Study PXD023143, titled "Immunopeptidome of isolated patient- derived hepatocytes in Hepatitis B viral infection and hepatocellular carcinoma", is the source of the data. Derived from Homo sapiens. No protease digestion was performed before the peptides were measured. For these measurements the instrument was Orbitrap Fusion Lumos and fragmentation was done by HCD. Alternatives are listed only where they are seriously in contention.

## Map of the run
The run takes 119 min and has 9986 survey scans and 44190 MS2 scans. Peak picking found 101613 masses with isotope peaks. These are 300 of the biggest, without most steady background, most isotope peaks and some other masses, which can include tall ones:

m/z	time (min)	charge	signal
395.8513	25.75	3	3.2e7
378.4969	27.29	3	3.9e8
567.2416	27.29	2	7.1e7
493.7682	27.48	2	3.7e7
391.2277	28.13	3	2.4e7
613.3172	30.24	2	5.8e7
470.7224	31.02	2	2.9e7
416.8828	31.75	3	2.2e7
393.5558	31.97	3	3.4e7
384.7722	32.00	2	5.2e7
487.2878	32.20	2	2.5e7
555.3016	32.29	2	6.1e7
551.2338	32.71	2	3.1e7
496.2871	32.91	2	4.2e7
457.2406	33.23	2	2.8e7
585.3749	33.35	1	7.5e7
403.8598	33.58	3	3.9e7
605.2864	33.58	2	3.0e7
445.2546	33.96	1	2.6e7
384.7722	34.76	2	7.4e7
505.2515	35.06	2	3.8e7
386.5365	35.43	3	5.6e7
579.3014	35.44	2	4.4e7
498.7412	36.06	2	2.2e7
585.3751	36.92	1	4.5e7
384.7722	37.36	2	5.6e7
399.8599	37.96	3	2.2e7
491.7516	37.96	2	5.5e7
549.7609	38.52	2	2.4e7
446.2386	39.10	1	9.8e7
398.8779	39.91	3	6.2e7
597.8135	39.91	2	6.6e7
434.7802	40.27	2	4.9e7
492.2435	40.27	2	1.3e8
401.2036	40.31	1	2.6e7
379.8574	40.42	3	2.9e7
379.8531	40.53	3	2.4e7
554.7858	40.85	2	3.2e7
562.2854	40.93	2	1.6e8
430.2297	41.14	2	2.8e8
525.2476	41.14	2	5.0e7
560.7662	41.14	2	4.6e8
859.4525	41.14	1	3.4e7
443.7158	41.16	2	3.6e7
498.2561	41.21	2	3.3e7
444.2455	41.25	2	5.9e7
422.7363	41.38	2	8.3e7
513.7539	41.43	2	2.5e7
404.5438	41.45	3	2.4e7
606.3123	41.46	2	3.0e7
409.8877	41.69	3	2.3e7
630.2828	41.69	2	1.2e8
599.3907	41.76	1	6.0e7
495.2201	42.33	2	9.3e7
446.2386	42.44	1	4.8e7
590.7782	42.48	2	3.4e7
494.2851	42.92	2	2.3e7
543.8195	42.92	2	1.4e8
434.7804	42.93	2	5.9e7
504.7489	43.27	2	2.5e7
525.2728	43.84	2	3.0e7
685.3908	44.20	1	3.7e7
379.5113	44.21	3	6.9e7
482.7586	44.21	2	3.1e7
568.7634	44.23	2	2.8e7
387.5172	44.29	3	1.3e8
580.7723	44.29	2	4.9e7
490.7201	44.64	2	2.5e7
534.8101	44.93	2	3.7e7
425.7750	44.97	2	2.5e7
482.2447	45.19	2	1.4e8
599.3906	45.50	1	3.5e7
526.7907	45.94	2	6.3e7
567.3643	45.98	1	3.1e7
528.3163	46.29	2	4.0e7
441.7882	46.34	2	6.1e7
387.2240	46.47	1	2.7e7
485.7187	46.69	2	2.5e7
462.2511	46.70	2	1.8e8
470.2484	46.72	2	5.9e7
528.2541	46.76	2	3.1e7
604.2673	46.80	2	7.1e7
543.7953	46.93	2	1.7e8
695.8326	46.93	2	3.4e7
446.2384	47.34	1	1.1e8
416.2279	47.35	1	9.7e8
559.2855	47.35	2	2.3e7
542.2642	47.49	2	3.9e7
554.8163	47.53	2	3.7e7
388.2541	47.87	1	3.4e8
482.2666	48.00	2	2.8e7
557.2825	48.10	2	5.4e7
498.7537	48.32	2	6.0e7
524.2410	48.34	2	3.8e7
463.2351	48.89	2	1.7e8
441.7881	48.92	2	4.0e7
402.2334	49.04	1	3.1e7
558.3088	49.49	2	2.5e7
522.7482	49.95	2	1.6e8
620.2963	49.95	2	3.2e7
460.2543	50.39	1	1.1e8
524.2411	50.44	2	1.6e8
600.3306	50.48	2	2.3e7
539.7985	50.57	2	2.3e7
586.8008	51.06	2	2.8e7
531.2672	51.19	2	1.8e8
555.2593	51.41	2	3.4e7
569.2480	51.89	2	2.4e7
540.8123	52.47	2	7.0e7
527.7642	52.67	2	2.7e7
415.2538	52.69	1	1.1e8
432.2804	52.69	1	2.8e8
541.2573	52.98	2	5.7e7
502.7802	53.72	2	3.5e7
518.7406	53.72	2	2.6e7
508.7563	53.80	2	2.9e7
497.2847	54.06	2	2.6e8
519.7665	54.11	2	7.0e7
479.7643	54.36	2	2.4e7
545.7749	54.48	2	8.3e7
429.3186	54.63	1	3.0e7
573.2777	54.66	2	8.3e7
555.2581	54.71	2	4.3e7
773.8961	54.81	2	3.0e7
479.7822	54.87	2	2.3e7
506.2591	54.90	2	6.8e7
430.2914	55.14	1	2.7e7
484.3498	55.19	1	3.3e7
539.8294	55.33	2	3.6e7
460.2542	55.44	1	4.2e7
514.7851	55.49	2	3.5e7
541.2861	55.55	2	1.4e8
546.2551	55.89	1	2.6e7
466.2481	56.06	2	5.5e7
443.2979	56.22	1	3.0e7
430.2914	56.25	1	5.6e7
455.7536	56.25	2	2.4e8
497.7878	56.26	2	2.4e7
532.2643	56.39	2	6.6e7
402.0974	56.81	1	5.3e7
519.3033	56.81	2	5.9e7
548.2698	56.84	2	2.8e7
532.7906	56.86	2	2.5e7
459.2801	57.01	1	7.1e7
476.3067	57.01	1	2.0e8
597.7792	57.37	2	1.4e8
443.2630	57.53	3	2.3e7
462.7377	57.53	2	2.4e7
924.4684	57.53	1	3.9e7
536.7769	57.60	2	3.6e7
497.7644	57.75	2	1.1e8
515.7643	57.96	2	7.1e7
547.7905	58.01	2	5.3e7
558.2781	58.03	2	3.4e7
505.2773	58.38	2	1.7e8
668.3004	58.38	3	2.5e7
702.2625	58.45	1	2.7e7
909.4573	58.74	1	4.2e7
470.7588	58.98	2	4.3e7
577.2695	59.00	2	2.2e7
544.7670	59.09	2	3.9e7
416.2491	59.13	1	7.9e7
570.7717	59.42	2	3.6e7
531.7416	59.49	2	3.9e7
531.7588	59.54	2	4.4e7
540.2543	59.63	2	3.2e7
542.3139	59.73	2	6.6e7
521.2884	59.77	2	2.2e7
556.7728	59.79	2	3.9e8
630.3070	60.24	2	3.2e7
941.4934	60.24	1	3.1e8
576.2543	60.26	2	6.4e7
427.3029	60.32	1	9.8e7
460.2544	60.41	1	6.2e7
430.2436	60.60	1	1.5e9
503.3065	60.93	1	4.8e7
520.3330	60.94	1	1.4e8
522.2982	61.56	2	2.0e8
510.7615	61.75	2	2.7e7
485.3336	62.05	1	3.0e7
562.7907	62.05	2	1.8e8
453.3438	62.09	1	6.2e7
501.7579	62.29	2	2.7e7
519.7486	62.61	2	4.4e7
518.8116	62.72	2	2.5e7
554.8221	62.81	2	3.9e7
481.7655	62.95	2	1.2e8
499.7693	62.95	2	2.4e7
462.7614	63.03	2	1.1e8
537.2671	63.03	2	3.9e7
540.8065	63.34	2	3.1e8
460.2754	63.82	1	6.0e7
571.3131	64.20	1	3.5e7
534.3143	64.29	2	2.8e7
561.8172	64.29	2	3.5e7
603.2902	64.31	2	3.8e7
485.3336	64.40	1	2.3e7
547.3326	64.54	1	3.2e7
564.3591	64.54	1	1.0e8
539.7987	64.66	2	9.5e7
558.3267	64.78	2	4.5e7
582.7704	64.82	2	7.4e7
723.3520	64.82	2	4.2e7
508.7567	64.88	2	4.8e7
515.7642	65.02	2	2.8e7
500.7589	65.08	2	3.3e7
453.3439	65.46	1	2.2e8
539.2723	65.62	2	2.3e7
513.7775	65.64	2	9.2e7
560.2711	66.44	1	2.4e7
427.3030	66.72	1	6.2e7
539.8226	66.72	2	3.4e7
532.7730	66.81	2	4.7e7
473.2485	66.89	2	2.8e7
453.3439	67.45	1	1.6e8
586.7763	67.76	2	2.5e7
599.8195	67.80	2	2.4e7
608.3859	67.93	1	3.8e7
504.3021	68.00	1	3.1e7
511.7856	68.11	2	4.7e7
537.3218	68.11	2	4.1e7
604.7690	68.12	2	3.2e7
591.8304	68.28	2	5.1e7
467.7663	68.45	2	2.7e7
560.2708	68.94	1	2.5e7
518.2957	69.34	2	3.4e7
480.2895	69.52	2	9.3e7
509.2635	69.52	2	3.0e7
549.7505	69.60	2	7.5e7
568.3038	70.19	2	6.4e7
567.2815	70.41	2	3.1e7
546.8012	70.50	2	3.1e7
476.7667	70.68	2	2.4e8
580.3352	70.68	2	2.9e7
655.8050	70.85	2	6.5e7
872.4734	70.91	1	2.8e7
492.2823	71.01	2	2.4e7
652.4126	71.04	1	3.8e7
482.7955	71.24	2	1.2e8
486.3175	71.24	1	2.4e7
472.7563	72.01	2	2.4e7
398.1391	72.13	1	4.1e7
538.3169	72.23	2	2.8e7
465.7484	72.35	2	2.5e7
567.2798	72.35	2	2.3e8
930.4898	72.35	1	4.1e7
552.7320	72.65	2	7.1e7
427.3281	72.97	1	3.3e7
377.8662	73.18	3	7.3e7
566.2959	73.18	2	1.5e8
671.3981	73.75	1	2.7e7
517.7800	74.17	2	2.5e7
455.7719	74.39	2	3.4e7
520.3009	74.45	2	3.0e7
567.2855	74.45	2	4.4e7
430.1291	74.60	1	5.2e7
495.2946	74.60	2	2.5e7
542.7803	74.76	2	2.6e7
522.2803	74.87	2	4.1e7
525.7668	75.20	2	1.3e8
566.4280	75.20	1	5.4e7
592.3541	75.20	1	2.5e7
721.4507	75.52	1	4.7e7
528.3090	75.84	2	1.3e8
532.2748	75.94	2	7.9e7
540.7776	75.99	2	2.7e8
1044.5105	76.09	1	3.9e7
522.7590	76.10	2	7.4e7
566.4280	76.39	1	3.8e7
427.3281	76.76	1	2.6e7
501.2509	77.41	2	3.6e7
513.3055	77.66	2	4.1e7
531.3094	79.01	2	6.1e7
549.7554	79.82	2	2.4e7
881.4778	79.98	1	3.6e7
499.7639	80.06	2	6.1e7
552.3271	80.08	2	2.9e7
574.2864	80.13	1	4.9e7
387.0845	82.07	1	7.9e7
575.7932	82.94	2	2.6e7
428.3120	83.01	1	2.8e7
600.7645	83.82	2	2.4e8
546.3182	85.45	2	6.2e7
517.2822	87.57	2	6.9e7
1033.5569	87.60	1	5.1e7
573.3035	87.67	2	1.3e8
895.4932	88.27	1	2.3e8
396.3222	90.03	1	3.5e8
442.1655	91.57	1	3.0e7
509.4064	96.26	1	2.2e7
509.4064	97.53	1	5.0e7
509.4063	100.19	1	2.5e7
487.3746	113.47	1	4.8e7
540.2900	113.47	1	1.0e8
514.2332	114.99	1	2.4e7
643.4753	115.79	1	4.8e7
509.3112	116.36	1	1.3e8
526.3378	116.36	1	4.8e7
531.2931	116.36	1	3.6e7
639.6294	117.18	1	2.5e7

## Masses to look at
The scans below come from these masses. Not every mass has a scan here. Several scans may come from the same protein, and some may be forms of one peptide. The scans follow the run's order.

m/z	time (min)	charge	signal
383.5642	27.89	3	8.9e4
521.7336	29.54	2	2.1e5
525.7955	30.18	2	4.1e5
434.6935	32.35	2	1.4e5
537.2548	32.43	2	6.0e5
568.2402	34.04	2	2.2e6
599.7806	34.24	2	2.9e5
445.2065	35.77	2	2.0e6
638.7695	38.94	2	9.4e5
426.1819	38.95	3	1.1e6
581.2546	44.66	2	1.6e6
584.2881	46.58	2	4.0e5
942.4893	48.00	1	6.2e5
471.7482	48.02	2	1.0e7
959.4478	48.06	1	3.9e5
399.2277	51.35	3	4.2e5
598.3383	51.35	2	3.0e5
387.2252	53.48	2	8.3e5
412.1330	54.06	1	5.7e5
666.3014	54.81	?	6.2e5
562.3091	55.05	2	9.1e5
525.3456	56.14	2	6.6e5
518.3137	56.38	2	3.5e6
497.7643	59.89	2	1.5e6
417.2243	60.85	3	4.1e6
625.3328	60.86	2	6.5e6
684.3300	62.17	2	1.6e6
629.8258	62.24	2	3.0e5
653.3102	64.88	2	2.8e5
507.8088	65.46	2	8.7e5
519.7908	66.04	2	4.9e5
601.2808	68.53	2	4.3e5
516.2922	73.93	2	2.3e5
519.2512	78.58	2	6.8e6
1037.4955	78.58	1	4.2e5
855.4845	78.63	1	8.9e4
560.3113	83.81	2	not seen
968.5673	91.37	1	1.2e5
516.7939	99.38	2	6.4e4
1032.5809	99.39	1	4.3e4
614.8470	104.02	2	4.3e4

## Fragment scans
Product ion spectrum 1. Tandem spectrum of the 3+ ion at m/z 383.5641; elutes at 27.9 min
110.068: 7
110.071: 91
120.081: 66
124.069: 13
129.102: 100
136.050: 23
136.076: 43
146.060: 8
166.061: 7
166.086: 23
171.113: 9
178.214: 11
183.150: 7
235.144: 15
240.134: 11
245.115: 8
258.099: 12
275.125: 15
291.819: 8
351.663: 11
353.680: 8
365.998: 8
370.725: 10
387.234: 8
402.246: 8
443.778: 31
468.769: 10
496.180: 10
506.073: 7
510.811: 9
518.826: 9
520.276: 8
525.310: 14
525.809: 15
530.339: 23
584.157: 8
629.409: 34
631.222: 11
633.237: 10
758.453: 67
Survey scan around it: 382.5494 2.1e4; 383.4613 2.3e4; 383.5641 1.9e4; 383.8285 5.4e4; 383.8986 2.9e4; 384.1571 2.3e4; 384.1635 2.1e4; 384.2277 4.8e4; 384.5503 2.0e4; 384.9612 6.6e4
Candidate: VYKEVKNRL (prob. 99%)
Fragment matches: {"imm Y": 136.076, "a2": 235.144, "y6-H2O^2": 370.725, "y3": 402.246, "y7^2": 443.778, "b4": 520.276, "y8^2": 525.310, "y8^2 13C": 525.809, "y4": 530.339, "y5": 629.409, "y6": 758.453}

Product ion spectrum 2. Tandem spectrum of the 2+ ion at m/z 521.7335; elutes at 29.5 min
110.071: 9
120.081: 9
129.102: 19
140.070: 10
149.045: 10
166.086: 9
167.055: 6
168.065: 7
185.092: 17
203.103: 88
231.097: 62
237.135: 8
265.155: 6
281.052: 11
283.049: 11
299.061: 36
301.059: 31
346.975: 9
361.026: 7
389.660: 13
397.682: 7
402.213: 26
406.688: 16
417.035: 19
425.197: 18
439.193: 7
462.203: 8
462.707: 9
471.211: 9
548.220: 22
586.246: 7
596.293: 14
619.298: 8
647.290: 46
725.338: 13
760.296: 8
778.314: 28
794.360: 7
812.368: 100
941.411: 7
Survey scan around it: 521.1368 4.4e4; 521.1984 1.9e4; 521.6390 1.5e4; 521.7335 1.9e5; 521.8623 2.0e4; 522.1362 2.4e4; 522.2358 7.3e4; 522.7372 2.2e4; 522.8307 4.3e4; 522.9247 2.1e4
Candidate: TESEGHHVF (prob. 99%)
Fragment matches: {"imm H": 110.071, "imm F": 120.081, "y1": 166.086, "a2": 203.103, "b2": 231.097, "int HV": 237.135, "y2": 265.155, "b7^2": 389.660, "y7-H2O^2": 397.682, "y3": 402.213, "y7^2": 406.688, "b8^2": 439.193, "y8-H2O^2": 462.203, "y8-H2O^2 13C": 462.707, "y8^2": 471.211, "y5": 596.293, "y6": 725.338, "b7-H2O": 760.296, "b7": 778.314, "y7-H2O": 794.360, "y7": 812.368, "y8": 941.411}

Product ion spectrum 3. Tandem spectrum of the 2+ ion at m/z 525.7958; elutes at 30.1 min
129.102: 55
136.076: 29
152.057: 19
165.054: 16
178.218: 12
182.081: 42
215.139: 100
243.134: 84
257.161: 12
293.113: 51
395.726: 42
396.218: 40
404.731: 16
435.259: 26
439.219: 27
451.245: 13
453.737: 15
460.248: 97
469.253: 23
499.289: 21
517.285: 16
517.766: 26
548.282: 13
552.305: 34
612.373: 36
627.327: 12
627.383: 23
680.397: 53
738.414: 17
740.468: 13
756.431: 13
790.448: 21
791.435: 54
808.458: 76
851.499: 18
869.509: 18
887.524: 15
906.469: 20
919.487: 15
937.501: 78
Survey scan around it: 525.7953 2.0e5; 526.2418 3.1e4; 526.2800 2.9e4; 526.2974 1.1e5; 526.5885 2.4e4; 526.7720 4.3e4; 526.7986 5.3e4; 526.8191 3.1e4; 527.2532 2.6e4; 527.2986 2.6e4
Candidate: IEQKIKEY (prob. 99%)
Fragment matches: {"imm Y": 136.076, "y1": 182.081, "a2": 215.139, "b2": 243.134, "int QK": 257.161, "y2-H2O": 293.113, "y6-H2O^2": 395.726, "y6-NH3^2": 396.218, "y6^2": 404.731, "b7^2": 435.259, "y3": 439.219, "y7-H2O^2": 460.248, "y7^2": 469.253, "b4": 499.289, "parent-NH3^2": 517.285, "y4": 552.305, "b5": 612.373, "y5": 680.397, "b6": 740.468, "y6-H2O": 790.448, "y6-NH3": 791.435, "y6": 808.458, "b7-H2O": 851.499, "b7": 869.509, "y7-H2O": 919.487, "y7": 937.501}

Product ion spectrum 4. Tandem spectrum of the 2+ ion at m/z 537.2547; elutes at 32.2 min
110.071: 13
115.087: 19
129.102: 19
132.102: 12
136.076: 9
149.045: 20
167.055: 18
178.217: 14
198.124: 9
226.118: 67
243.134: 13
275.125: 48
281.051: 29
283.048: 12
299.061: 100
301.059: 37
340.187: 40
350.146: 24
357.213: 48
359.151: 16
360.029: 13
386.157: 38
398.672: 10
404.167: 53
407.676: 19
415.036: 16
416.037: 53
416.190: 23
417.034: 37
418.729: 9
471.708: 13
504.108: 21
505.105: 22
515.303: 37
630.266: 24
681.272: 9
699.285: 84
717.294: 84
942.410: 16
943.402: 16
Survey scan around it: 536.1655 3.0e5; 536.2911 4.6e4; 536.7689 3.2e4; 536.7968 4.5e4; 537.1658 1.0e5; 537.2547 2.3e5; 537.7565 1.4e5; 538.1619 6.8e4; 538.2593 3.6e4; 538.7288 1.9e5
Candidate: HHEPESPQL (prob. 99%)
Fragment matches: {"imm H": 110.071, "y1": 132.102, "int PQ-CO": 198.124, "int PQ": 226.118, "y2-NH3": 243.134, "b2": 275.125, "y3-NH3": 340.187, "b6-H2O^2": 350.146, "y3": 357.213, "b6^2": 359.151, "b3-H2O": 386.157, "b7-H2O^2": 398.672, "b3": 404.167, "b7^2": 407.676, "b8^2": 471.708, "b5": 630.266, "b6-H2O": 699.285, "b6": 717.294, "b8": 942.410}

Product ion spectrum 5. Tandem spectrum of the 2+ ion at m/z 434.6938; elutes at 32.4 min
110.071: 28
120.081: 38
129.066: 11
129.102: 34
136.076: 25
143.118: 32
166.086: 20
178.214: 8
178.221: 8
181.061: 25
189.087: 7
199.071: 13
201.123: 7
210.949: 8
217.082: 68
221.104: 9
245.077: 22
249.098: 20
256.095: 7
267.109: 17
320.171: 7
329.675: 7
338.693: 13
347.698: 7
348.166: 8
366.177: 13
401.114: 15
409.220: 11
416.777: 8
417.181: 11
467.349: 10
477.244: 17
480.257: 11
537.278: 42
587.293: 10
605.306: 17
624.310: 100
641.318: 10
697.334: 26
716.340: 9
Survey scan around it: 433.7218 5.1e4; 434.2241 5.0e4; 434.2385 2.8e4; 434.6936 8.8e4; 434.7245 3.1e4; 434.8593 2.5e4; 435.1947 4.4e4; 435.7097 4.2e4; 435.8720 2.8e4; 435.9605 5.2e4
Candidate: DESGASRF (prob. 99%)
Fragment matches: {"imm F": 120.081, "int GA": 129.066, "y1": 166.086, "a2": 217.082, "b2": 245.077, "y3": 409.220, "y4": 480.257, "y5": 537.278, "y6": 624.310}

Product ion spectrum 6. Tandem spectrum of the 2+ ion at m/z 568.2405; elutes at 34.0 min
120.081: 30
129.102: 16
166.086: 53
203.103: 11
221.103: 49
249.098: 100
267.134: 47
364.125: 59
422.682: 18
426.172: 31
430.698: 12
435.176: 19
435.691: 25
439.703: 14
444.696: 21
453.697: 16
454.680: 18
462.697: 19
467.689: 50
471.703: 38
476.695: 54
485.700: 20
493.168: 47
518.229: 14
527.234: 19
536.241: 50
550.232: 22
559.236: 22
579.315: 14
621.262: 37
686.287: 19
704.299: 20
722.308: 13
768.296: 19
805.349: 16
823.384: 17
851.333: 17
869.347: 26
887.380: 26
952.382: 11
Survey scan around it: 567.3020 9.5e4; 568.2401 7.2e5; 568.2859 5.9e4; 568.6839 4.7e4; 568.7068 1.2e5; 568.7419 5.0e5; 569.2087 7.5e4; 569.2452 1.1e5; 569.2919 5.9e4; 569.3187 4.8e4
Candidate: [Gln->pyro-Glu]-QHDEKM[Oxidation]TTF (prob. 99%)
Fragment matches: {"imm F": 120.081, "y1": 166.086, "int TT": 203.103, "a2": 221.103, "b2": 249.098, "y2": 267.134, "b3": 364.125, "b7-H2O^2": 426.172, "b7^2": 435.176, "b8-H2O^2": 476.695, "b8^2": 485.700, "b4": 493.168, "parent-CH4SO^2": 536.241, "parent-H2O^2": 559.236, "y5-CH4SO": 579.315, "b5": 621.262, "b6-CH4SO": 704.299, "b6": 768.296, "b7-CH4SO": 805.349, "y7-CH4SO": 823.384, "b7-H2O": 851.333, "b7": 869.347, "y7": 887.380, "b8-H2O": 952.382}

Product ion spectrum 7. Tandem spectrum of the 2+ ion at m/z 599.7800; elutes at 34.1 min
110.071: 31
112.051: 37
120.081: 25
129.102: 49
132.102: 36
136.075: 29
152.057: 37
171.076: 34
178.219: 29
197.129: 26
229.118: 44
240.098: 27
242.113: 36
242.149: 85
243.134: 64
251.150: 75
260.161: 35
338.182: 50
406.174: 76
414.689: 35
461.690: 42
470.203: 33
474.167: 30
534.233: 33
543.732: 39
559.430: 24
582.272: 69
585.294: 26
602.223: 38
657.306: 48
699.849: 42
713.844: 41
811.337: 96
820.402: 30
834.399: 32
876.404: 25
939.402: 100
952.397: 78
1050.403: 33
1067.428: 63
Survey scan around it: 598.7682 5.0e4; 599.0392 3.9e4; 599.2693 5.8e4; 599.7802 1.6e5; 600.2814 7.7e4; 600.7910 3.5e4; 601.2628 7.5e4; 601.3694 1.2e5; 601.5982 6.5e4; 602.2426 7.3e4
Candidate: IHSPM[Oxidation]NDQQI (prob. 99%)
Fragment matches: {"imm H": 110.071, "y1": 132.102, "y2-H2O": 242.149, "y2-NH3": 243.134, "b2": 251.150, "y2": 260.161, "b3": 338.182, "b7^2": 406.174, "b8-NH3^2": 461.690, "b8^2": 470.203, "int PM[Oxidation]ND": 474.167, "b9^2": 534.233, "b5": 582.272, "int PM[Oxidation]NDQ": 602.223, "b7": 811.337, "b8": 939.402}

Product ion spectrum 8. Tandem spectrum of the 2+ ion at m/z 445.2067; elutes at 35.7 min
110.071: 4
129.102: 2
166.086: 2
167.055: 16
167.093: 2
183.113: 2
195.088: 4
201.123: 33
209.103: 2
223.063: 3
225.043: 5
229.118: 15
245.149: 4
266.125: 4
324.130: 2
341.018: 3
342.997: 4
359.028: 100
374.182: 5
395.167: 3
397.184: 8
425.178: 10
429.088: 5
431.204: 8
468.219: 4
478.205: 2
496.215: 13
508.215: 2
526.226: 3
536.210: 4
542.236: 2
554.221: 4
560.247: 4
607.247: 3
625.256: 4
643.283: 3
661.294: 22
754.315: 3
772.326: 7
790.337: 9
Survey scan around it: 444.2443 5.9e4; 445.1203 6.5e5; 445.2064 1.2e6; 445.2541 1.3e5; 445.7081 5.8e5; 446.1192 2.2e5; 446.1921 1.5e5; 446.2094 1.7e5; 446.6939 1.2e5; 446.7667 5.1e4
Candidate: VETEGHAF (prob. 99%)
Fragment matches: {"imm H": 110.071, "y1": 166.086, "a2": 201.123, "b2": 229.118, "int GHA": 266.125, "int EGH": 324.130, "y3": 374.182, "int EGHA": 395.167, "int TEGH": 425.178, "y4": 431.204, "y5-H2O": 542.236, "y5": 560.247, "y6-H2O": 643.283, "y6": 661.294, "y7-H2O": 772.326, "y7": 790.337}

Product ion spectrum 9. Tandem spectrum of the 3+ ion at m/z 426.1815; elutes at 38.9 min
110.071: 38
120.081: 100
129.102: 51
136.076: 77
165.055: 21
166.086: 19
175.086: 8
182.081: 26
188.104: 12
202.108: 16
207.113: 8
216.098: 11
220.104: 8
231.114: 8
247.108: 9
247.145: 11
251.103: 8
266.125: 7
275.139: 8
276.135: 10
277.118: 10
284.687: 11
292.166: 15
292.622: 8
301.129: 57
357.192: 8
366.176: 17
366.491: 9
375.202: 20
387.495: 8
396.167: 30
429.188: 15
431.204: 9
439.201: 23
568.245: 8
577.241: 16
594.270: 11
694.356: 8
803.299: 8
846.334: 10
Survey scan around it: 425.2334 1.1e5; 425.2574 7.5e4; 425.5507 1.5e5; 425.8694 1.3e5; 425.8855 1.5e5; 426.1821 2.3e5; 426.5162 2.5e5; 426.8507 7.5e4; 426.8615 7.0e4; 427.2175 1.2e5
Candidate: KYM[Oxidation]EDYHQF (prob. 99%)
Fragment matches: {"imm H": 110.071, "imm F": 120.081, "imm Y": 136.076, "y1": 166.086, "b3^2": 220.104, "int HQ": 266.125, "b2-NH3": 275.139, "y2-H2O": 276.135, "y2-NH3": 277.118, "b2": 292.166, "int YH": 301.129, "b3-CH4SO": 375.202, "int YHQ": 429.188, "y3": 431.204, "b3": 439.201, "b4": 568.245, "y4-NH3": 577.241, "y4": 594.270, "b6": 846.334}

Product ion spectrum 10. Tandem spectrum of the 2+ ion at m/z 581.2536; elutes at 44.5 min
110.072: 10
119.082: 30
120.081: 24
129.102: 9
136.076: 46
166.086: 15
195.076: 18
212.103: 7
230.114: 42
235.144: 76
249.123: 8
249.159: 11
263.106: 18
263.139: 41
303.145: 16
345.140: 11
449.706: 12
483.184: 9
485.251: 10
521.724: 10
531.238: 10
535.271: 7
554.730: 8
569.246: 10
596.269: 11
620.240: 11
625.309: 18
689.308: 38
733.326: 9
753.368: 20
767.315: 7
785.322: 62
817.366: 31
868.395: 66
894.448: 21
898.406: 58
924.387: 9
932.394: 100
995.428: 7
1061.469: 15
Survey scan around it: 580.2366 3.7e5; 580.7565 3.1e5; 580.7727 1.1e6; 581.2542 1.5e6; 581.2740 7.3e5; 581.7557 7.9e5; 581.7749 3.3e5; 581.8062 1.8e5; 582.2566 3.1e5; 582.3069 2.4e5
Candidate: TQDQGM[Oxidation]YRF (prob. 99%)
Fragment matches: {"imm F": 120.081, "imm Y": 136.076, "y1": 166.086, "b2-H2O": 212.103, "b2": 230.114, "b3": 345.140, "y3": 485.251, "y8-H2O^2": 521.724, "y5-CH4SO": 625.309, "y5": 689.308, "y6-CH4SO": 753.368, "y6": 817.366, "y7-CH4SO": 868.395, "y7": 932.394}

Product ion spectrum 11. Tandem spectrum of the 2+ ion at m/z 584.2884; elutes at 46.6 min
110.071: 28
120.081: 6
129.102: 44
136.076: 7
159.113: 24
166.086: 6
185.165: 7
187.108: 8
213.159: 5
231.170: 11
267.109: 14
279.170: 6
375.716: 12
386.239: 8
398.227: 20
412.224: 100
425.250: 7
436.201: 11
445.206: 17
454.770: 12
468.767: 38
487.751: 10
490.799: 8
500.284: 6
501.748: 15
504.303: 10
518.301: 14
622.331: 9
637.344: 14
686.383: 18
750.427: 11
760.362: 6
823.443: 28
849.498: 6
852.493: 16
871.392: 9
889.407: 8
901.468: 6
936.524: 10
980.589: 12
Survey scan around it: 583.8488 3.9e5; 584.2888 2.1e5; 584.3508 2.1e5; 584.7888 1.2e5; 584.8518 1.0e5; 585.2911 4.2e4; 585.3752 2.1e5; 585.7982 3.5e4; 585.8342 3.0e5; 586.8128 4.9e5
Candidate: HEYTTKEIF (prob. 99%)
Fragment matches: {"imm H": 110.071, "imm F": 120.081, "imm Y": 136.076, "y1": 166.086, "b2": 267.109, "y2": 279.170, "b7-H2O^2": 436.201, "b7^2": 445.206, "b8^2": 501.748, "y4-H2O": 518.301, "b6": 760.362, "b7-H2O": 871.392, "b7": 889.407, "y7": 901.468}
Another precursor seems to contribute: SVKAQTAHIVL (2+), giving b2 187.108, y2 231.170, b4 386.239, b7 686.383, b8 823.443, y8 852.493, b9 936.524, y9 980.589

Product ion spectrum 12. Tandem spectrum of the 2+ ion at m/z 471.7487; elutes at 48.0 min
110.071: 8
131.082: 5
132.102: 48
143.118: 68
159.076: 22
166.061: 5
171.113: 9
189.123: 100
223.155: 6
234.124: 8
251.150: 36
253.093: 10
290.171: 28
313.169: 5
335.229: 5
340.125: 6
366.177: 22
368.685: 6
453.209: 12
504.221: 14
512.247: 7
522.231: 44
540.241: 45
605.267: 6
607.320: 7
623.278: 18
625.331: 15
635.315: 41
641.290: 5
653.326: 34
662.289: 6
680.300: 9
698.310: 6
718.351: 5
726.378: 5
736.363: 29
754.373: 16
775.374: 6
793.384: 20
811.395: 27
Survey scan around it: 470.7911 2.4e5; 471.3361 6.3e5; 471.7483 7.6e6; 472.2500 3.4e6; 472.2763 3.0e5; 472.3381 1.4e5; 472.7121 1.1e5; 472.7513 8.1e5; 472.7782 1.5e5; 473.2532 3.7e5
Candidate: LHDSSITGI (prob. 99%)
Fragment matches: {"imm H": 110.071, "int TG-CO": 131.082, "y1": 132.102, "int TG": 159.076, "y2-H2O": 171.113, "y2": 189.123, "a2": 223.155, "b2": 251.150, "int HD": 253.093, "y3": 290.171, "int HDS": 340.125, "b3": 366.177, "b7-H2O^2": 368.685, "b4": 453.209, "a5": 512.247, "b5-H2O": 522.231, "b5": 540.241, "a6": 625.331, "b6-H2O": 635.315, "b6": 653.326, "a7": 726.378, "b7-H2O": 736.363, "b7": 754.373, "b8-H2O": 793.384, "b8": 811.395}

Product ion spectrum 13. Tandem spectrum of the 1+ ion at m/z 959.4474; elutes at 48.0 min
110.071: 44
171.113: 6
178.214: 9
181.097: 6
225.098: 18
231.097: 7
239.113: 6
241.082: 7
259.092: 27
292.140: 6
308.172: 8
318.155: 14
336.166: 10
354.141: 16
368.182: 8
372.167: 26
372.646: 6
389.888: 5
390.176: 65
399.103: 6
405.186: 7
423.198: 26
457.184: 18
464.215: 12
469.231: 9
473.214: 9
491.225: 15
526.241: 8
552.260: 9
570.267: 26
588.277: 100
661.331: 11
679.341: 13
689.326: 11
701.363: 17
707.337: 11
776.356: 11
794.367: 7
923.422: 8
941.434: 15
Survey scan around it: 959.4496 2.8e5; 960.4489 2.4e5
Candidate: EEIPTHSF (prob. 99%)
Fragment matches: {"imm H": 110.071, "int HS": 225.098, "a2": 231.097, "int TH": 239.113, "b2": 259.092, "int PTH-H2O": 318.155, "int PTH": 336.166, "y3-H2O": 372.167, "y3": 390.176, "int PTHS": 423.198, "b4": 469.231, "y4-H2O": 473.214, "y4": 491.225, "y5": 588.277, "a6": 679.341, "b6-H2O": 689.326, "y6": 701.363, "b6": 707.337, "b7-H2O": 776.356, "b7": 794.367, "parent-H2O": 941.434}

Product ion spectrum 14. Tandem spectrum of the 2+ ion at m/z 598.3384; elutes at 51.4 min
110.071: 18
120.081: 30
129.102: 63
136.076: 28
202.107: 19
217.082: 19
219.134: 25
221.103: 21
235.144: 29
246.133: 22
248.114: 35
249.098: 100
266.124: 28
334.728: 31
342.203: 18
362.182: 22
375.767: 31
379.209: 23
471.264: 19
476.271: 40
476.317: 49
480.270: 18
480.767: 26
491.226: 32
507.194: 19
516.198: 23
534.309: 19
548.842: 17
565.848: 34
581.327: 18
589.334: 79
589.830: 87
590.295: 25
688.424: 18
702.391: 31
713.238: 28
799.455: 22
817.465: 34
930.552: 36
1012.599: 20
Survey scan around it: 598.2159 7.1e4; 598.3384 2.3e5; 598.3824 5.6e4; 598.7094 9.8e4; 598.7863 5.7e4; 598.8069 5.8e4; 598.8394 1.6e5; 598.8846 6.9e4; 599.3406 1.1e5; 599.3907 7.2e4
Candidate: QHIEVLKESL (prob. 99%)
Fragment matches: {"imm H": 110.071, "int ES": 217.082, "y2": 219.134, "b2-H2O": 248.114, "b2-NH3": 249.098, "b2": 266.124, "int IEV": 342.203, "b3-NH3": 362.182, "b3": 379.209, "y4": 476.271, "b8-H2O^2": 480.270, "b4-NH3": 491.226, "y9^2": 534.309, "parent-H2O^2": 589.334, "parent-NH3^2": 589.830, "b5-NH3": 590.295, "y6": 688.424, "b6-H2O": 702.391, "y7-H2O": 799.455, "y7": 817.465, "y8": 930.552}

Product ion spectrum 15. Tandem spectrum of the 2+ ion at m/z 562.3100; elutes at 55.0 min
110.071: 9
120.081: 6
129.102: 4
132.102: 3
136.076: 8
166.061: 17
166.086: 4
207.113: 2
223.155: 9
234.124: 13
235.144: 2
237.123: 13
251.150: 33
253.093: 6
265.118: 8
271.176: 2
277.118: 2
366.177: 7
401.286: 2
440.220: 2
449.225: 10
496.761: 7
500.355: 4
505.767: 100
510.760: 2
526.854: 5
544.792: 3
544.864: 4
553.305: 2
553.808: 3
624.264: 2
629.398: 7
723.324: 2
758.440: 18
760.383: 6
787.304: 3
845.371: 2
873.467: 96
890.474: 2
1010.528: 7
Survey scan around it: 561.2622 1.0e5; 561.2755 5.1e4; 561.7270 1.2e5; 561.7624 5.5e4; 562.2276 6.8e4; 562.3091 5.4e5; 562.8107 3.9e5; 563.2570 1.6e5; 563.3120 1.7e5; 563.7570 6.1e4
Candidate: IHDEEVLRL (prob. 99%)
Fragment matches: {"imm H": 110.071, "y1": 132.102, "a2": 223.155, "b2": 251.150, "int HD": 253.093, "y2-NH3": 271.176, "b3": 366.177, "y3": 401.286, "b8^2": 496.761, "y4": 500.355, "y8^2": 505.767, "parent-H2O^2": 553.305, "parent-H2O^2 13C": 553.808, "b5": 624.264, "y5": 629.398, "b6": 723.324, "y6": 758.440, "y7": 873.467, "y8": 1010.528}

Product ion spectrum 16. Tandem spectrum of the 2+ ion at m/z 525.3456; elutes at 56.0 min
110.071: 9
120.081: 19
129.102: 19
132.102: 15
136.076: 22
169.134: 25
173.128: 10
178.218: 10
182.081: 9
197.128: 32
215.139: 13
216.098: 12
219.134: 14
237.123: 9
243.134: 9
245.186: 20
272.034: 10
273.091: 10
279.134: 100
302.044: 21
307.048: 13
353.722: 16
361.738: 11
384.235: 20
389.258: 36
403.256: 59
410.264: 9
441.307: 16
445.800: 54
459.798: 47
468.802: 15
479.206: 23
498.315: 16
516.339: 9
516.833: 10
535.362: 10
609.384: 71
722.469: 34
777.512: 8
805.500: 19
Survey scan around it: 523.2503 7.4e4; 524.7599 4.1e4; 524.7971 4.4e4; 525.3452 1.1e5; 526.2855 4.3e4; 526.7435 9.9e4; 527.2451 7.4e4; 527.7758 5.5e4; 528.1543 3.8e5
Candidate: NRLPKPVLL (prob. 85%)
Fragment matches: {"y1": 132.102, "y2": 245.186, "b6^2": 353.722, "b3": 384.235, "b7^2": 403.256, "y4": 441.307, "b8^2": 459.798, "parent-H2O^2": 516.339, "parent-NH3^2": 516.833, "int PKPVL": 535.362, "b5": 609.384, "a7": 777.512, "b7": 805.500}

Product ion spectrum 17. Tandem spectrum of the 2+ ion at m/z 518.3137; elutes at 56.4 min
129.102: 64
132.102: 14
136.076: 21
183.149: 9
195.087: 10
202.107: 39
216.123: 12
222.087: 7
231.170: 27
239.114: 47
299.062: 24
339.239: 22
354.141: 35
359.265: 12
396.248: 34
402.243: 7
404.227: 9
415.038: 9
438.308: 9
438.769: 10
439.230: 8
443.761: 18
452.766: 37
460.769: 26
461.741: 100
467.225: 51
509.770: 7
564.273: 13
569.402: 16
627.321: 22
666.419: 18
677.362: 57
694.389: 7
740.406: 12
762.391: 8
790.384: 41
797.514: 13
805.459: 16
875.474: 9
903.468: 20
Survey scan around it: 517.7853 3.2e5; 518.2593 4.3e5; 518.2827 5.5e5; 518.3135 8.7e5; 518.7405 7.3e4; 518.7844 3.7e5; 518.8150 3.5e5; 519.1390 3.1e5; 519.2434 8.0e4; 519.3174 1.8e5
Candidate: THDIPIKVI (prob. 99%)
Fragment matches: {"y1": 132.102, "y2": 231.170, "b2": 239.114, "int PIK": 339.239, "b3": 354.141, "y3": 359.265, "int PIKV": 438.308, "a4": 439.230, "b8-H2O^2": 443.761, "b8^2": 452.766, "b4": 467.225, "b5": 564.273, "y5": 569.402, "b6": 677.362, "y7": 797.514, "b7": 805.459}

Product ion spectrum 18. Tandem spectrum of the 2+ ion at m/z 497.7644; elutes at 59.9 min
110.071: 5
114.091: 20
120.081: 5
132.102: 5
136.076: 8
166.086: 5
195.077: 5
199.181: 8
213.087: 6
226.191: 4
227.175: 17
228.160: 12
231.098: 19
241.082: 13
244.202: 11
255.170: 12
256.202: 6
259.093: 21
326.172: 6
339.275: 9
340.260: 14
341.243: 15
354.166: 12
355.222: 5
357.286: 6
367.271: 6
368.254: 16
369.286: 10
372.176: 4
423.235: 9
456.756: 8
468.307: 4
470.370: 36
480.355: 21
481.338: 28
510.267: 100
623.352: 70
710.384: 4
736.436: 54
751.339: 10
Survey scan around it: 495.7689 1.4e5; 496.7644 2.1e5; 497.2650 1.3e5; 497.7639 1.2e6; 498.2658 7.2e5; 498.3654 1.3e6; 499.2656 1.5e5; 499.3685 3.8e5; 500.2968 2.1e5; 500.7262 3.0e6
Candidate: EELLSRTF (prob. 99%)
Fragment matches: {"imm F": 120.081, "y1": 166.086, "int LL-CO": 199.181, "int LL": 227.175, "a2": 231.098, "b2-H2O": 241.082, "b2": 259.093, "b3-H2O": 354.166, "b3": 372.176, "y3": 423.235, "y4": 510.267, "y5": 623.352, "b6-H2O": 710.384, "y6": 736.436}

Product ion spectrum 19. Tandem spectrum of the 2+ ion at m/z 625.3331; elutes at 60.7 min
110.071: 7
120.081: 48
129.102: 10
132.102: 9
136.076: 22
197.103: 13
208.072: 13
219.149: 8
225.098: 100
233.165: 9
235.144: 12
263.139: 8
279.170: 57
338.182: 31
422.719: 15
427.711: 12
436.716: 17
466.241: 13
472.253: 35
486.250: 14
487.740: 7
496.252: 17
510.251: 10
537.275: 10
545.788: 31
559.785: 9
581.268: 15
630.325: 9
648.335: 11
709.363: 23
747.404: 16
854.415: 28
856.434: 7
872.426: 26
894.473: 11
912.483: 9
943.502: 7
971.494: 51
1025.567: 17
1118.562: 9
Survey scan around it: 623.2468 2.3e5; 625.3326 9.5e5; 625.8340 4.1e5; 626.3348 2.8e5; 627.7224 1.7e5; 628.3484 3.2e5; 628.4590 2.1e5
Candidate: SHLQDKYVFI (prob. 99%)
Fragment matches: {"imm H": 110.071, "imm F": 120.081, "y1": 132.102, "imm Y": 136.076, "a2": 197.103, "b2": 225.098, "int YV-CO": 235.144, "int YV": 263.139, "y2": 279.170, "b3": 338.182, "b7-H2O^2": 427.711, "b7^2": 436.716, "b4": 466.241, "b8^2": 486.250, "b9^2": 559.785, "b5": 581.268, "b6": 709.363, "b7-H2O": 854.415, "b7": 872.426, "y7-H2O": 894.473, "y7": 912.483, "a8": 943.502, "b8": 971.494, "y8": 1025.567, "b9": 1118.562}

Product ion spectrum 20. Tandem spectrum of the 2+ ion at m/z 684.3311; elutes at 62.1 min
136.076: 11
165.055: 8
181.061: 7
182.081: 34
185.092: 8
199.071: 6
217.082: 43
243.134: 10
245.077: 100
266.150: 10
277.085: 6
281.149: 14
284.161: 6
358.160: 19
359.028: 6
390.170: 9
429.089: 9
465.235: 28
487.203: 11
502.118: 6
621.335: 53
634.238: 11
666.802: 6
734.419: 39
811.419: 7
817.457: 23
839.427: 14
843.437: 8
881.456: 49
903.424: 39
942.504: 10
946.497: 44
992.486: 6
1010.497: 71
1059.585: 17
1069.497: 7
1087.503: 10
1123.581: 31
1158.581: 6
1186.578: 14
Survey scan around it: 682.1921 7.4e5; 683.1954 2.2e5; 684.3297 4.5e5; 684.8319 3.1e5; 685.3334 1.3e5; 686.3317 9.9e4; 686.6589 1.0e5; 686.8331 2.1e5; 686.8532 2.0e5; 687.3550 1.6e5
Candidate: DELEM[Oxidation]IRPSVY (prob. 99%)
Fragment matches: {"imm Y": 136.076, "y1": 182.081, "int PS": 185.092, "a2": 217.082, "int EL": 243.134, "b2": 245.077, "int PSV-H2O": 266.150, "int EM[Oxidation]": 277.085, "y2": 281.149, "int PSV": 284.161, "b3": 358.160, "int LEM[Oxidation]": 390.170, "y4": 465.235, "b4": 487.203, "y5": 621.335, "b5": 634.238, "y6": 734.419, "y7-CH4SO": 817.457, "b7-CH4SO": 839.427, "y7": 881.456, "b7": 903.424, "y8-CH4SO": 946.497, "y8-H2O": 992.486, "y8": 1010.497, "y9-CH4SO": 1059.585, "b9-H2O": 1069.497, "b9": 1087.503, "y9": 1123.581, "a10": 1158.581, "b10": 1186.578}

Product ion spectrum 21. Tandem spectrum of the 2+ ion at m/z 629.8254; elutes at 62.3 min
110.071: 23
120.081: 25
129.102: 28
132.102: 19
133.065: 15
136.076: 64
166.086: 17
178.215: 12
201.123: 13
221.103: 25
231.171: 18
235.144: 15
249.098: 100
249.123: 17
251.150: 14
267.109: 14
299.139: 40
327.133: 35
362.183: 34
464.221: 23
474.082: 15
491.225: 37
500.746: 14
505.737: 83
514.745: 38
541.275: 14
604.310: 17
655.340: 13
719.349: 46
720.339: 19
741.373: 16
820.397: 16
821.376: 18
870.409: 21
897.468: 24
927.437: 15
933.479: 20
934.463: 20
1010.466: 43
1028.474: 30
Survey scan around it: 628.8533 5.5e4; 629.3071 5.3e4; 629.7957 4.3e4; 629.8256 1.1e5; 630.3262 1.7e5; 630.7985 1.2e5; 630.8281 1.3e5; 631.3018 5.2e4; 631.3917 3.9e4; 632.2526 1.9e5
Candidate: [Gln->pyro-Glu]-QHIEIHEGTVL (prob. 99%)
Fragment matches: {"imm H": 110.071, "y1": 132.102, "int TV": 201.123, "a2": 221.103, "y2": 231.171, "b2": 249.098, "int HI": 251.150, "int HE": 267.109, "b3": 362.183, "b8^2": 464.221, "b4": 491.225, "b9-H2O^2": 505.737, "b9^2": 514.745, "b5": 604.310, "y6": 655.340, "b6": 741.373, "b7": 870.409, "y8": 897.468, "b8": 927.437, "b9-H2O": 1010.466, "b9": 1028.474}

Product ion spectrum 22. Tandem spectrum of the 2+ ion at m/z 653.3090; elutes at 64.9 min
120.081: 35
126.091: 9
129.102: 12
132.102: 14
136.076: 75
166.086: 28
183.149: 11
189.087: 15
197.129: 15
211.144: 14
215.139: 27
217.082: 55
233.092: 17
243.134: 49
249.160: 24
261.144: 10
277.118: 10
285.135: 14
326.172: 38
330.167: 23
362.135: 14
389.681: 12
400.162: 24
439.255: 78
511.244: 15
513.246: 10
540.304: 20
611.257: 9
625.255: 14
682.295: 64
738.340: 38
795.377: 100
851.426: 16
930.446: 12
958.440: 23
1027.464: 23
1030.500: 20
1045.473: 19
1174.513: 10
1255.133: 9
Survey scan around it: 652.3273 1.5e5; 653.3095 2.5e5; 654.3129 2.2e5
Candidate: FHDPNAIYSEL (prob. 99%)
Fragment matches: {"imm F": 120.081, "y1": 132.102, "imm Y": 136.076, "int SE-CO": 189.087, "int SE": 217.082, "y2-H2O": 243.134, "y2": 261.144, "b2": 285.135, "y3-H2O": 330.167, "b7-NH3^2": 389.681, "b3": 400.162, "y4": 511.244, "b5": 611.257, "b6": 682.295, "b7": 795.377, "a8": 930.446, "b8": 958.440, "b9-H2O": 1027.464, "b9": 1045.473, "b10": 1174.513}

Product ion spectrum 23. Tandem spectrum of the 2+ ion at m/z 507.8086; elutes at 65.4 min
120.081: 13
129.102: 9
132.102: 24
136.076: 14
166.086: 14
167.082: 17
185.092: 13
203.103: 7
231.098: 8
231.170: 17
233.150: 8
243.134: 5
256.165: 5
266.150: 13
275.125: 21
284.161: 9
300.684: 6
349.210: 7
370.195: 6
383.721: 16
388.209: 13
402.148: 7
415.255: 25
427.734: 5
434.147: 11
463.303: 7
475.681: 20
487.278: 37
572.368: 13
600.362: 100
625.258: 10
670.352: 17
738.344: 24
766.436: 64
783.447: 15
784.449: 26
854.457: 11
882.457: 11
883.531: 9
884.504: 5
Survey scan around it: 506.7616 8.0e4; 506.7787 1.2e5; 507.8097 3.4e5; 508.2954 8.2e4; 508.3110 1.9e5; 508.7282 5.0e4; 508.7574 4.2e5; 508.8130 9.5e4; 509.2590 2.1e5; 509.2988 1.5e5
Candidate: HHLVIPSVL (prob. 99%)
Fragment matches: {"y1": 132.102, "int PS-H2O": 167.082, "int PS": 185.092, "y2": 231.170, "int PSV-H2O": 266.150, "b2": 275.125, "int PSV": 284.161, "b5^2": 300.684, "b6^2": 349.210, "b3-H2O": 370.195, "b7-H2O^2": 383.721, "b3": 388.209, "y4": 415.255, "int HLVI": 463.303, "b4": 487.278, "a5": 572.368, "b5": 600.362, "b7-H2O": 766.436, "b7": 784.449}

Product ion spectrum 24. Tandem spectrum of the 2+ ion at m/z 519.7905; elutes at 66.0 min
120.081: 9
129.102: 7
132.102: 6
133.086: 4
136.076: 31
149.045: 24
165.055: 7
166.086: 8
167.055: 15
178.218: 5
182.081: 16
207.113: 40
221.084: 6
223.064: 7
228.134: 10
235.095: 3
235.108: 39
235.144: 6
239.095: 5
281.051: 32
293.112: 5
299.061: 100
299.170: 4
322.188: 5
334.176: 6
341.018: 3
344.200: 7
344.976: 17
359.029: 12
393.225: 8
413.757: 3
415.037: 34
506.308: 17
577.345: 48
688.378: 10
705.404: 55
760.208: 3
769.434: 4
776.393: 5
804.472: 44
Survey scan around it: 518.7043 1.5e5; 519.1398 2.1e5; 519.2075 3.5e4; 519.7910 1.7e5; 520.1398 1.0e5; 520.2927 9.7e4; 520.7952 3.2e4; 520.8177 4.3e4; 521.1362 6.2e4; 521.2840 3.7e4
Candidate: AYVQALARF (prob. 99%)
Fragment matches: {"imm F": 120.081, "imm Y": 136.076, "y1": 166.086, "a2": 207.113, "int VQ": 228.134, "b2": 235.108, "int VQA": 299.170, "y2": 322.188, "b3": 334.176, "y3": 393.225, "y4": 506.308, "y5": 577.345, "y6-NH3": 688.378, "y6": 705.404, "y7": 804.472}

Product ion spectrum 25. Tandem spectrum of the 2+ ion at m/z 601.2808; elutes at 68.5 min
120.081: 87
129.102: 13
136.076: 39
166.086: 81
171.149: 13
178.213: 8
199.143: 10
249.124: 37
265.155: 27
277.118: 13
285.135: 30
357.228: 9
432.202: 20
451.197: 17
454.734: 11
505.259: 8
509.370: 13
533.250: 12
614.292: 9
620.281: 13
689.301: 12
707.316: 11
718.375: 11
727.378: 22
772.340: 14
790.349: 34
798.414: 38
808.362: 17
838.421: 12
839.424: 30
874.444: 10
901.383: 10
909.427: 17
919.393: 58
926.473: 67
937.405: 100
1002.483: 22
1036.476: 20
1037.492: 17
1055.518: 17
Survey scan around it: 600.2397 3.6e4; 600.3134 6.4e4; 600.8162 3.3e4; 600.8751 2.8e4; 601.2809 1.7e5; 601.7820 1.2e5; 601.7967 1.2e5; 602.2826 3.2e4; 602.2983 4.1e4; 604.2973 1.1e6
Candidate: FHFTSSTEVF (prob. 99%)
Fragment matches: {"imm F": 120.081, "y1": 166.086, "int FT": 249.124, "y2": 265.155, "b2": 285.135, "b3": 432.202, "a4": 505.259, "b4": 533.250, "b5": 620.281, "b6-H2O": 689.301, "b6": 707.316, "b7-H2O": 790.349, "b7": 808.362, "b8-H2O": 919.393, "b8": 937.405, "b9": 1036.476}
Another precursor seems to contribute: FEQALREYF (2+), giving b2 277.118, y4 614.292, y5 727.378, y6 798.414, b7 874.444, y7 926.473, y8 1055.518

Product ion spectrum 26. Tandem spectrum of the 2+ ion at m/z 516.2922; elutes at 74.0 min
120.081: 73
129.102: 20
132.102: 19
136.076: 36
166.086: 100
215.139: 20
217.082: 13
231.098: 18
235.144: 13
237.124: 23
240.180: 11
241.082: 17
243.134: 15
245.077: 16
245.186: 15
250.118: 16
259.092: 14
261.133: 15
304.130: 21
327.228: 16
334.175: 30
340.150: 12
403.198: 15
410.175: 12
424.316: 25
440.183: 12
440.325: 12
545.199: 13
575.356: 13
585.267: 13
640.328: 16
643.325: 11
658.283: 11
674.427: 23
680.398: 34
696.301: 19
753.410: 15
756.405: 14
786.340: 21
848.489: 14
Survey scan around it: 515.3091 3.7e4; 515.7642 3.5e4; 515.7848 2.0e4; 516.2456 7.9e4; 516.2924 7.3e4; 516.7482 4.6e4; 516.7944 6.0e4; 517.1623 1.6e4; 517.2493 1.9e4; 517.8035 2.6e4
Candidate: EEVVKLPAF (prob. 99%)
Fragment matches: {"imm F": 120.081, "y1": 166.086, "a2": 231.098, "y2": 237.124, "b2-H2O": 241.082, "b2": 259.092, "y3": 334.175, "b3-H2O": 340.150, "int VVKL": 440.325, "y5": 575.356, "y6": 674.427, "b6-H2O": 680.398, "b8-H2O": 848.489}

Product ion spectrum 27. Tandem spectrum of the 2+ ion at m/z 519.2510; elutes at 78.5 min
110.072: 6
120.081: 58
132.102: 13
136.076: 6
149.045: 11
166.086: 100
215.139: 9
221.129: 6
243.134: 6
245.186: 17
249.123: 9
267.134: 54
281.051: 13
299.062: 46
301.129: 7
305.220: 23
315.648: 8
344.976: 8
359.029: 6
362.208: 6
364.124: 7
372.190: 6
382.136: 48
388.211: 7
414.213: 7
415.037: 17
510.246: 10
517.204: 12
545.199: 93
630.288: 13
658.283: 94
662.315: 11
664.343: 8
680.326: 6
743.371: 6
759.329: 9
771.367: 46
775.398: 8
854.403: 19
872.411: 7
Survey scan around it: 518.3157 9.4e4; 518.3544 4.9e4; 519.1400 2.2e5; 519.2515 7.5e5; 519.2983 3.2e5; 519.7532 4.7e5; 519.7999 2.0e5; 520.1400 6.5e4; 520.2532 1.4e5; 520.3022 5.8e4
Candidate: DEHYILTF (prob. 99%)
Fragment matches: {"imm H": 110.072, "imm F": 120.081, "imm Y": 136.076, "y1": 166.086, "int LT": 215.139, "y2-H2O": 249.123, "y2": 267.134, "int HY": 301.129, "y3-H2O": 362.208, "b3-H2O": 364.124, "b3": 382.136, "y6-H2O^2": 388.211, "int HYI": 414.213, "parent-H2O^2": 510.246, "a4": 517.204, "b4": 545.199, "a5": 630.288, "b5": 658.283, "a6": 743.371, "b6": 771.367, "b7-H2O": 854.403, "b7": 872.411}

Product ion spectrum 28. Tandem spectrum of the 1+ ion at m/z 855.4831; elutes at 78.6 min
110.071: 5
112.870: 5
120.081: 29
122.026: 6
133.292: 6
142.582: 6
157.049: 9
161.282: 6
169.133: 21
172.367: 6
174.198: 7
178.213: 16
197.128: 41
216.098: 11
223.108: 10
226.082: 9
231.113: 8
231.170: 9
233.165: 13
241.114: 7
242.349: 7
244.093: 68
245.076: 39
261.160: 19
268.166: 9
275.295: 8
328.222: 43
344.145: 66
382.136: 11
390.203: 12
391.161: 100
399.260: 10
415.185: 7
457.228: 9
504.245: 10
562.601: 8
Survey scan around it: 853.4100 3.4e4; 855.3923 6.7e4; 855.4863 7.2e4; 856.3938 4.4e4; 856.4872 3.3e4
Candidate: DEVLAPVI (prob. 99%)
Fragment matches: {"y2": 231.170, "b2": 245.076, "int APV": 268.166, "y3": 328.222, "b3": 344.145, "y4": 399.260, "b4": 457.228}

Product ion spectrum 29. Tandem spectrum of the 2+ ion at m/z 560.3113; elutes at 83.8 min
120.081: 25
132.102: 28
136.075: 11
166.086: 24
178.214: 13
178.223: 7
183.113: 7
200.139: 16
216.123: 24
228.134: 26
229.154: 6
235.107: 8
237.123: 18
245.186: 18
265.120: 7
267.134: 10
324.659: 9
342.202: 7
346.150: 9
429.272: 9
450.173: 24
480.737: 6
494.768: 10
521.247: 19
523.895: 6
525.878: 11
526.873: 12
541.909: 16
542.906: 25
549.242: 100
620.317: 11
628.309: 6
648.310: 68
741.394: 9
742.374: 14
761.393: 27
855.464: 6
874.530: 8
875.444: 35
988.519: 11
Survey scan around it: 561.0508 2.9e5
Candidate: [Gln->pyro-Glu]-QHSNVVINLI (prob. 99%)
Fragment matches: {"y1": 132.102, "int IN-CO": 200.139, "int IN": 228.134, "y2": 245.186, "b6^2": 324.659, "y3-NH3": 342.202, "b4": 450.173, "b9^2": 494.768, "a5": 521.247, "b5": 549.242, "a6": 620.317, "b6": 648.310, "b7": 761.393, "b8": 875.444, "b9": 988.519}

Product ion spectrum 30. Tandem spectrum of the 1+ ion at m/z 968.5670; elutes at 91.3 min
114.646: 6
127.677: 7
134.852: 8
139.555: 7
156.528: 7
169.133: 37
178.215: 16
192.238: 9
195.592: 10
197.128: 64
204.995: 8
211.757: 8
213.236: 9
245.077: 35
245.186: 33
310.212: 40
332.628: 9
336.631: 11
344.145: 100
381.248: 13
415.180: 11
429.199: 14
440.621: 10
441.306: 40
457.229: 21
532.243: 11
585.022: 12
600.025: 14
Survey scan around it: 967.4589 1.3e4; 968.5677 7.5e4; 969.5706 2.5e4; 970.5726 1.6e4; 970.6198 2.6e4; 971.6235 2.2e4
Against scan 28, the neutral mass is about 113.08 Da heavier. The peaks in common include scan 28's b2, b3 and b4. Moved by the same mass: scan 28's y3 to 441.306 (y4 here).
Candidate: DEVLAPVIL (prob. 99%)
Fragment matches: {"int PV-CO": 169.133, "int PV": 197.128, "b2": 245.077, "y2": 245.186, "int PVI": 310.212, "b3": 344.145, "int VLAP": 381.248, "y4": 441.306, "b4": 457.229}

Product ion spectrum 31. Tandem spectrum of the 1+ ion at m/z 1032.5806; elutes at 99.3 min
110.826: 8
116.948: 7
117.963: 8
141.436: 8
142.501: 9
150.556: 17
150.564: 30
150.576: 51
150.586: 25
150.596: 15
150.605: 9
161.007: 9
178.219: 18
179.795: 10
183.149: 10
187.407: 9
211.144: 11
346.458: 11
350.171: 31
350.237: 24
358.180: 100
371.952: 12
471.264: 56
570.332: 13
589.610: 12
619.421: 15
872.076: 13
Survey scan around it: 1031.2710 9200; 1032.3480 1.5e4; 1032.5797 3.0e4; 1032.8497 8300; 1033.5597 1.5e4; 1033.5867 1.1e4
Candidate: PYPLVLMSI (prob. 98%)
Fragment matches: {"y3": 350.171, "b3": 358.180, "b4": 471.264, "b5": 570.332}

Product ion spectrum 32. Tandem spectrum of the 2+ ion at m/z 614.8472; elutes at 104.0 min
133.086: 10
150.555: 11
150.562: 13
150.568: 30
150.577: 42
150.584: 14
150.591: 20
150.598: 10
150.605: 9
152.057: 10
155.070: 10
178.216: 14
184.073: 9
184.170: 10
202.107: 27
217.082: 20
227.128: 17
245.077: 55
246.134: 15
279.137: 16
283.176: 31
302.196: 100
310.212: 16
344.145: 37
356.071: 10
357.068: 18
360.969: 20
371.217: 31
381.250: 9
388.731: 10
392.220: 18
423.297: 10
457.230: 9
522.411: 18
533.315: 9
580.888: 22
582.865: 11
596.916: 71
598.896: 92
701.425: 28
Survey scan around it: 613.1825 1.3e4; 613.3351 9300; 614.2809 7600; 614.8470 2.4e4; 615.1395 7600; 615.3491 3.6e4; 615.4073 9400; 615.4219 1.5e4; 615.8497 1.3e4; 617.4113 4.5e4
Compared with scan 30, the neutral mass is about 260.12 Da heavier. Recurring here: that scan's b2, b3 and b4. Shifted by that mass: that scan's y4 to 701.425 (y6 here).
Candidate: DEVLAPVILM[Oxidation]L (prob. 99%)
Fragment matches: {"a2": 217.082, "b2": 245.077, "y2": 279.137, "b3": 344.145, "y3": 392.220, "b4": 457.230, "y6": 701.425}

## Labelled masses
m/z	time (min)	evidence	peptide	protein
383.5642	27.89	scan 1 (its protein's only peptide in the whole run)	VYKEVKNRL	ATP5PB (rests on one peptide)
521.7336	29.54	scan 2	TESEGHHVF	KIF19
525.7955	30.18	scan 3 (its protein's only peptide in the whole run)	IEQKIKEY	RASSF1 (rests on one peptide)
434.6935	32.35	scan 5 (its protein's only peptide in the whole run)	DESGASRF	HSPA14 (rests on one peptide)
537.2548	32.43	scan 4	HHEPESPQL	ARFGEF1
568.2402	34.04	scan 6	[Gln->pyro-Glu]-QHDEKM[Oxidation]TTF	DMXL2
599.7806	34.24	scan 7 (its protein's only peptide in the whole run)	IHSPM[Oxidation]NDQQI	RESF1 (rests on one peptide)
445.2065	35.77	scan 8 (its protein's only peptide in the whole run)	VETEGHAF	FRRS1 (rests on one peptide)
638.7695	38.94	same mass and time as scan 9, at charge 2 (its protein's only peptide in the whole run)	KYM[Oxidation]EDYHQF	PPL (rests on one peptide)
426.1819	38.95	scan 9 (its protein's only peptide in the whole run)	KYM[Oxidation]EDYHQF	PPL (rests on one peptide)
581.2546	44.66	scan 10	TQDQGM[Oxidation]YRF	ARFGEF1
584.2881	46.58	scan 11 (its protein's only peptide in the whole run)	HEYTTKEIF	TOP1 (rests on one peptide)
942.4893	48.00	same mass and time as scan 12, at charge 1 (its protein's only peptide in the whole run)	LHDSSITGI	IL33 (rests on one peptide)
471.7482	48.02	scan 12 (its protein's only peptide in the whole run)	LHDSSITGI	IL33 (rests on one peptide)
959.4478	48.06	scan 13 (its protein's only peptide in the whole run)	EEIPTHSF	TMEM135 (rests on one peptide)
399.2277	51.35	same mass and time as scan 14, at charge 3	QHIEVLKESL	ERC1 (or a close relative)
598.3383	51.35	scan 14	QHIEVLKESL	ERC1 (or a close relative)
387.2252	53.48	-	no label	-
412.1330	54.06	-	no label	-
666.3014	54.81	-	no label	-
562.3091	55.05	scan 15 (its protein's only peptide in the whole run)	IHDEEVLRL	FRMD8 (rests on one peptide)
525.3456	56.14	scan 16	NRLPKPVLL	MMS19
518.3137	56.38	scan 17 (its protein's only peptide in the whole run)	THDIPIKVI	HUS1 (rests on one peptide)
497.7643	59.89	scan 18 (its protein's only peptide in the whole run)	EELLSRTF	GOSR2 (rests on one peptide)
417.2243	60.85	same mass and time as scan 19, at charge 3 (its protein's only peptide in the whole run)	SHLQDKYVFI	HSD17B6 (rests on one peptide)
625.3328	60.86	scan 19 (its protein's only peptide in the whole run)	SHLQDKYVFI	HSD17B6 (rests on one peptide)
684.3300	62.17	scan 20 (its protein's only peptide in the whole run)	DELEM[Oxidation]IRPSVY	BOK (rests on one peptide)
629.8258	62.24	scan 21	[Gln->pyro-Glu]-QHIEIHEGTVL	ARFGEF1
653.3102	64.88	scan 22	FHDPNAIYSEL	DMXL2
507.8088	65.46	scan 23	HHLVIPSVL	MMS19
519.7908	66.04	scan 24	AYVQALARF	ARFGEF1 (or a close relative)
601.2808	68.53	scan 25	FHFTSSTEVF	DMXL2
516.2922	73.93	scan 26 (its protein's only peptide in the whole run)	EEVVKLPAF	CASK (rests on one peptide)
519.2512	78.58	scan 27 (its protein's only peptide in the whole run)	DEHYILTF	OSBPL9 (rests on one peptide)
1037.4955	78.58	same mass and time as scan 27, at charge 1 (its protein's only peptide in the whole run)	DEHYILTF	OSBPL9 (rests on one peptide)
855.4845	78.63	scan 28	DEVLAPVI	ABCC3
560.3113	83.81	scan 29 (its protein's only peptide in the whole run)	[Gln->pyro-Glu]-QHSNVVINLI	NDUFA9 (rests on one peptide)
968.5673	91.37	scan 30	DEVLAPVIL	ABCC3
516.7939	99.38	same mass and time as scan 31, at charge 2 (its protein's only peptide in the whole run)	PYPLVLMSI	MTNR1A (rests on one peptide)
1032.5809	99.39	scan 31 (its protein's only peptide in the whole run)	PYPLVLMSI	MTNR1A (rests on one peptide)
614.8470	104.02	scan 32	DEVLAPVILM[Oxidation]L	ABCC3

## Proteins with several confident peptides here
- Scans 4, 10, 21 and 24: 4 peptides of Brefeldin A-inhibited guanine nucleotide-exchange protein 1 (ARFGEF1, Q9Y6D6). These scans cover residues 162-172, 238-246, 998-1006 and 1665-1673 of its 1849 residues. 1 of the peptides could also come from a close relative.
- Scans 6, 22 and 25: 3 peptides of DmX-like protein 2 (DMXL2, Q8TDJ6). These scans cover residues 398-407, 715-725 and 1686-1694 of its 3036 residues.
- Scans 16 and 23: 2 peptides of MMS19 nucleotide excision repair protein homolog (MMS19, Q96T76). These scans cover residues 102-110 and 900-908 of its 1030 residues.
- Scans 28, 30 and 32: 3 peptides of ATP-binding cassette sub-family C member 3 (ABCC3, O15438). These scans cover residues 1080-1090 of its 1527 residues.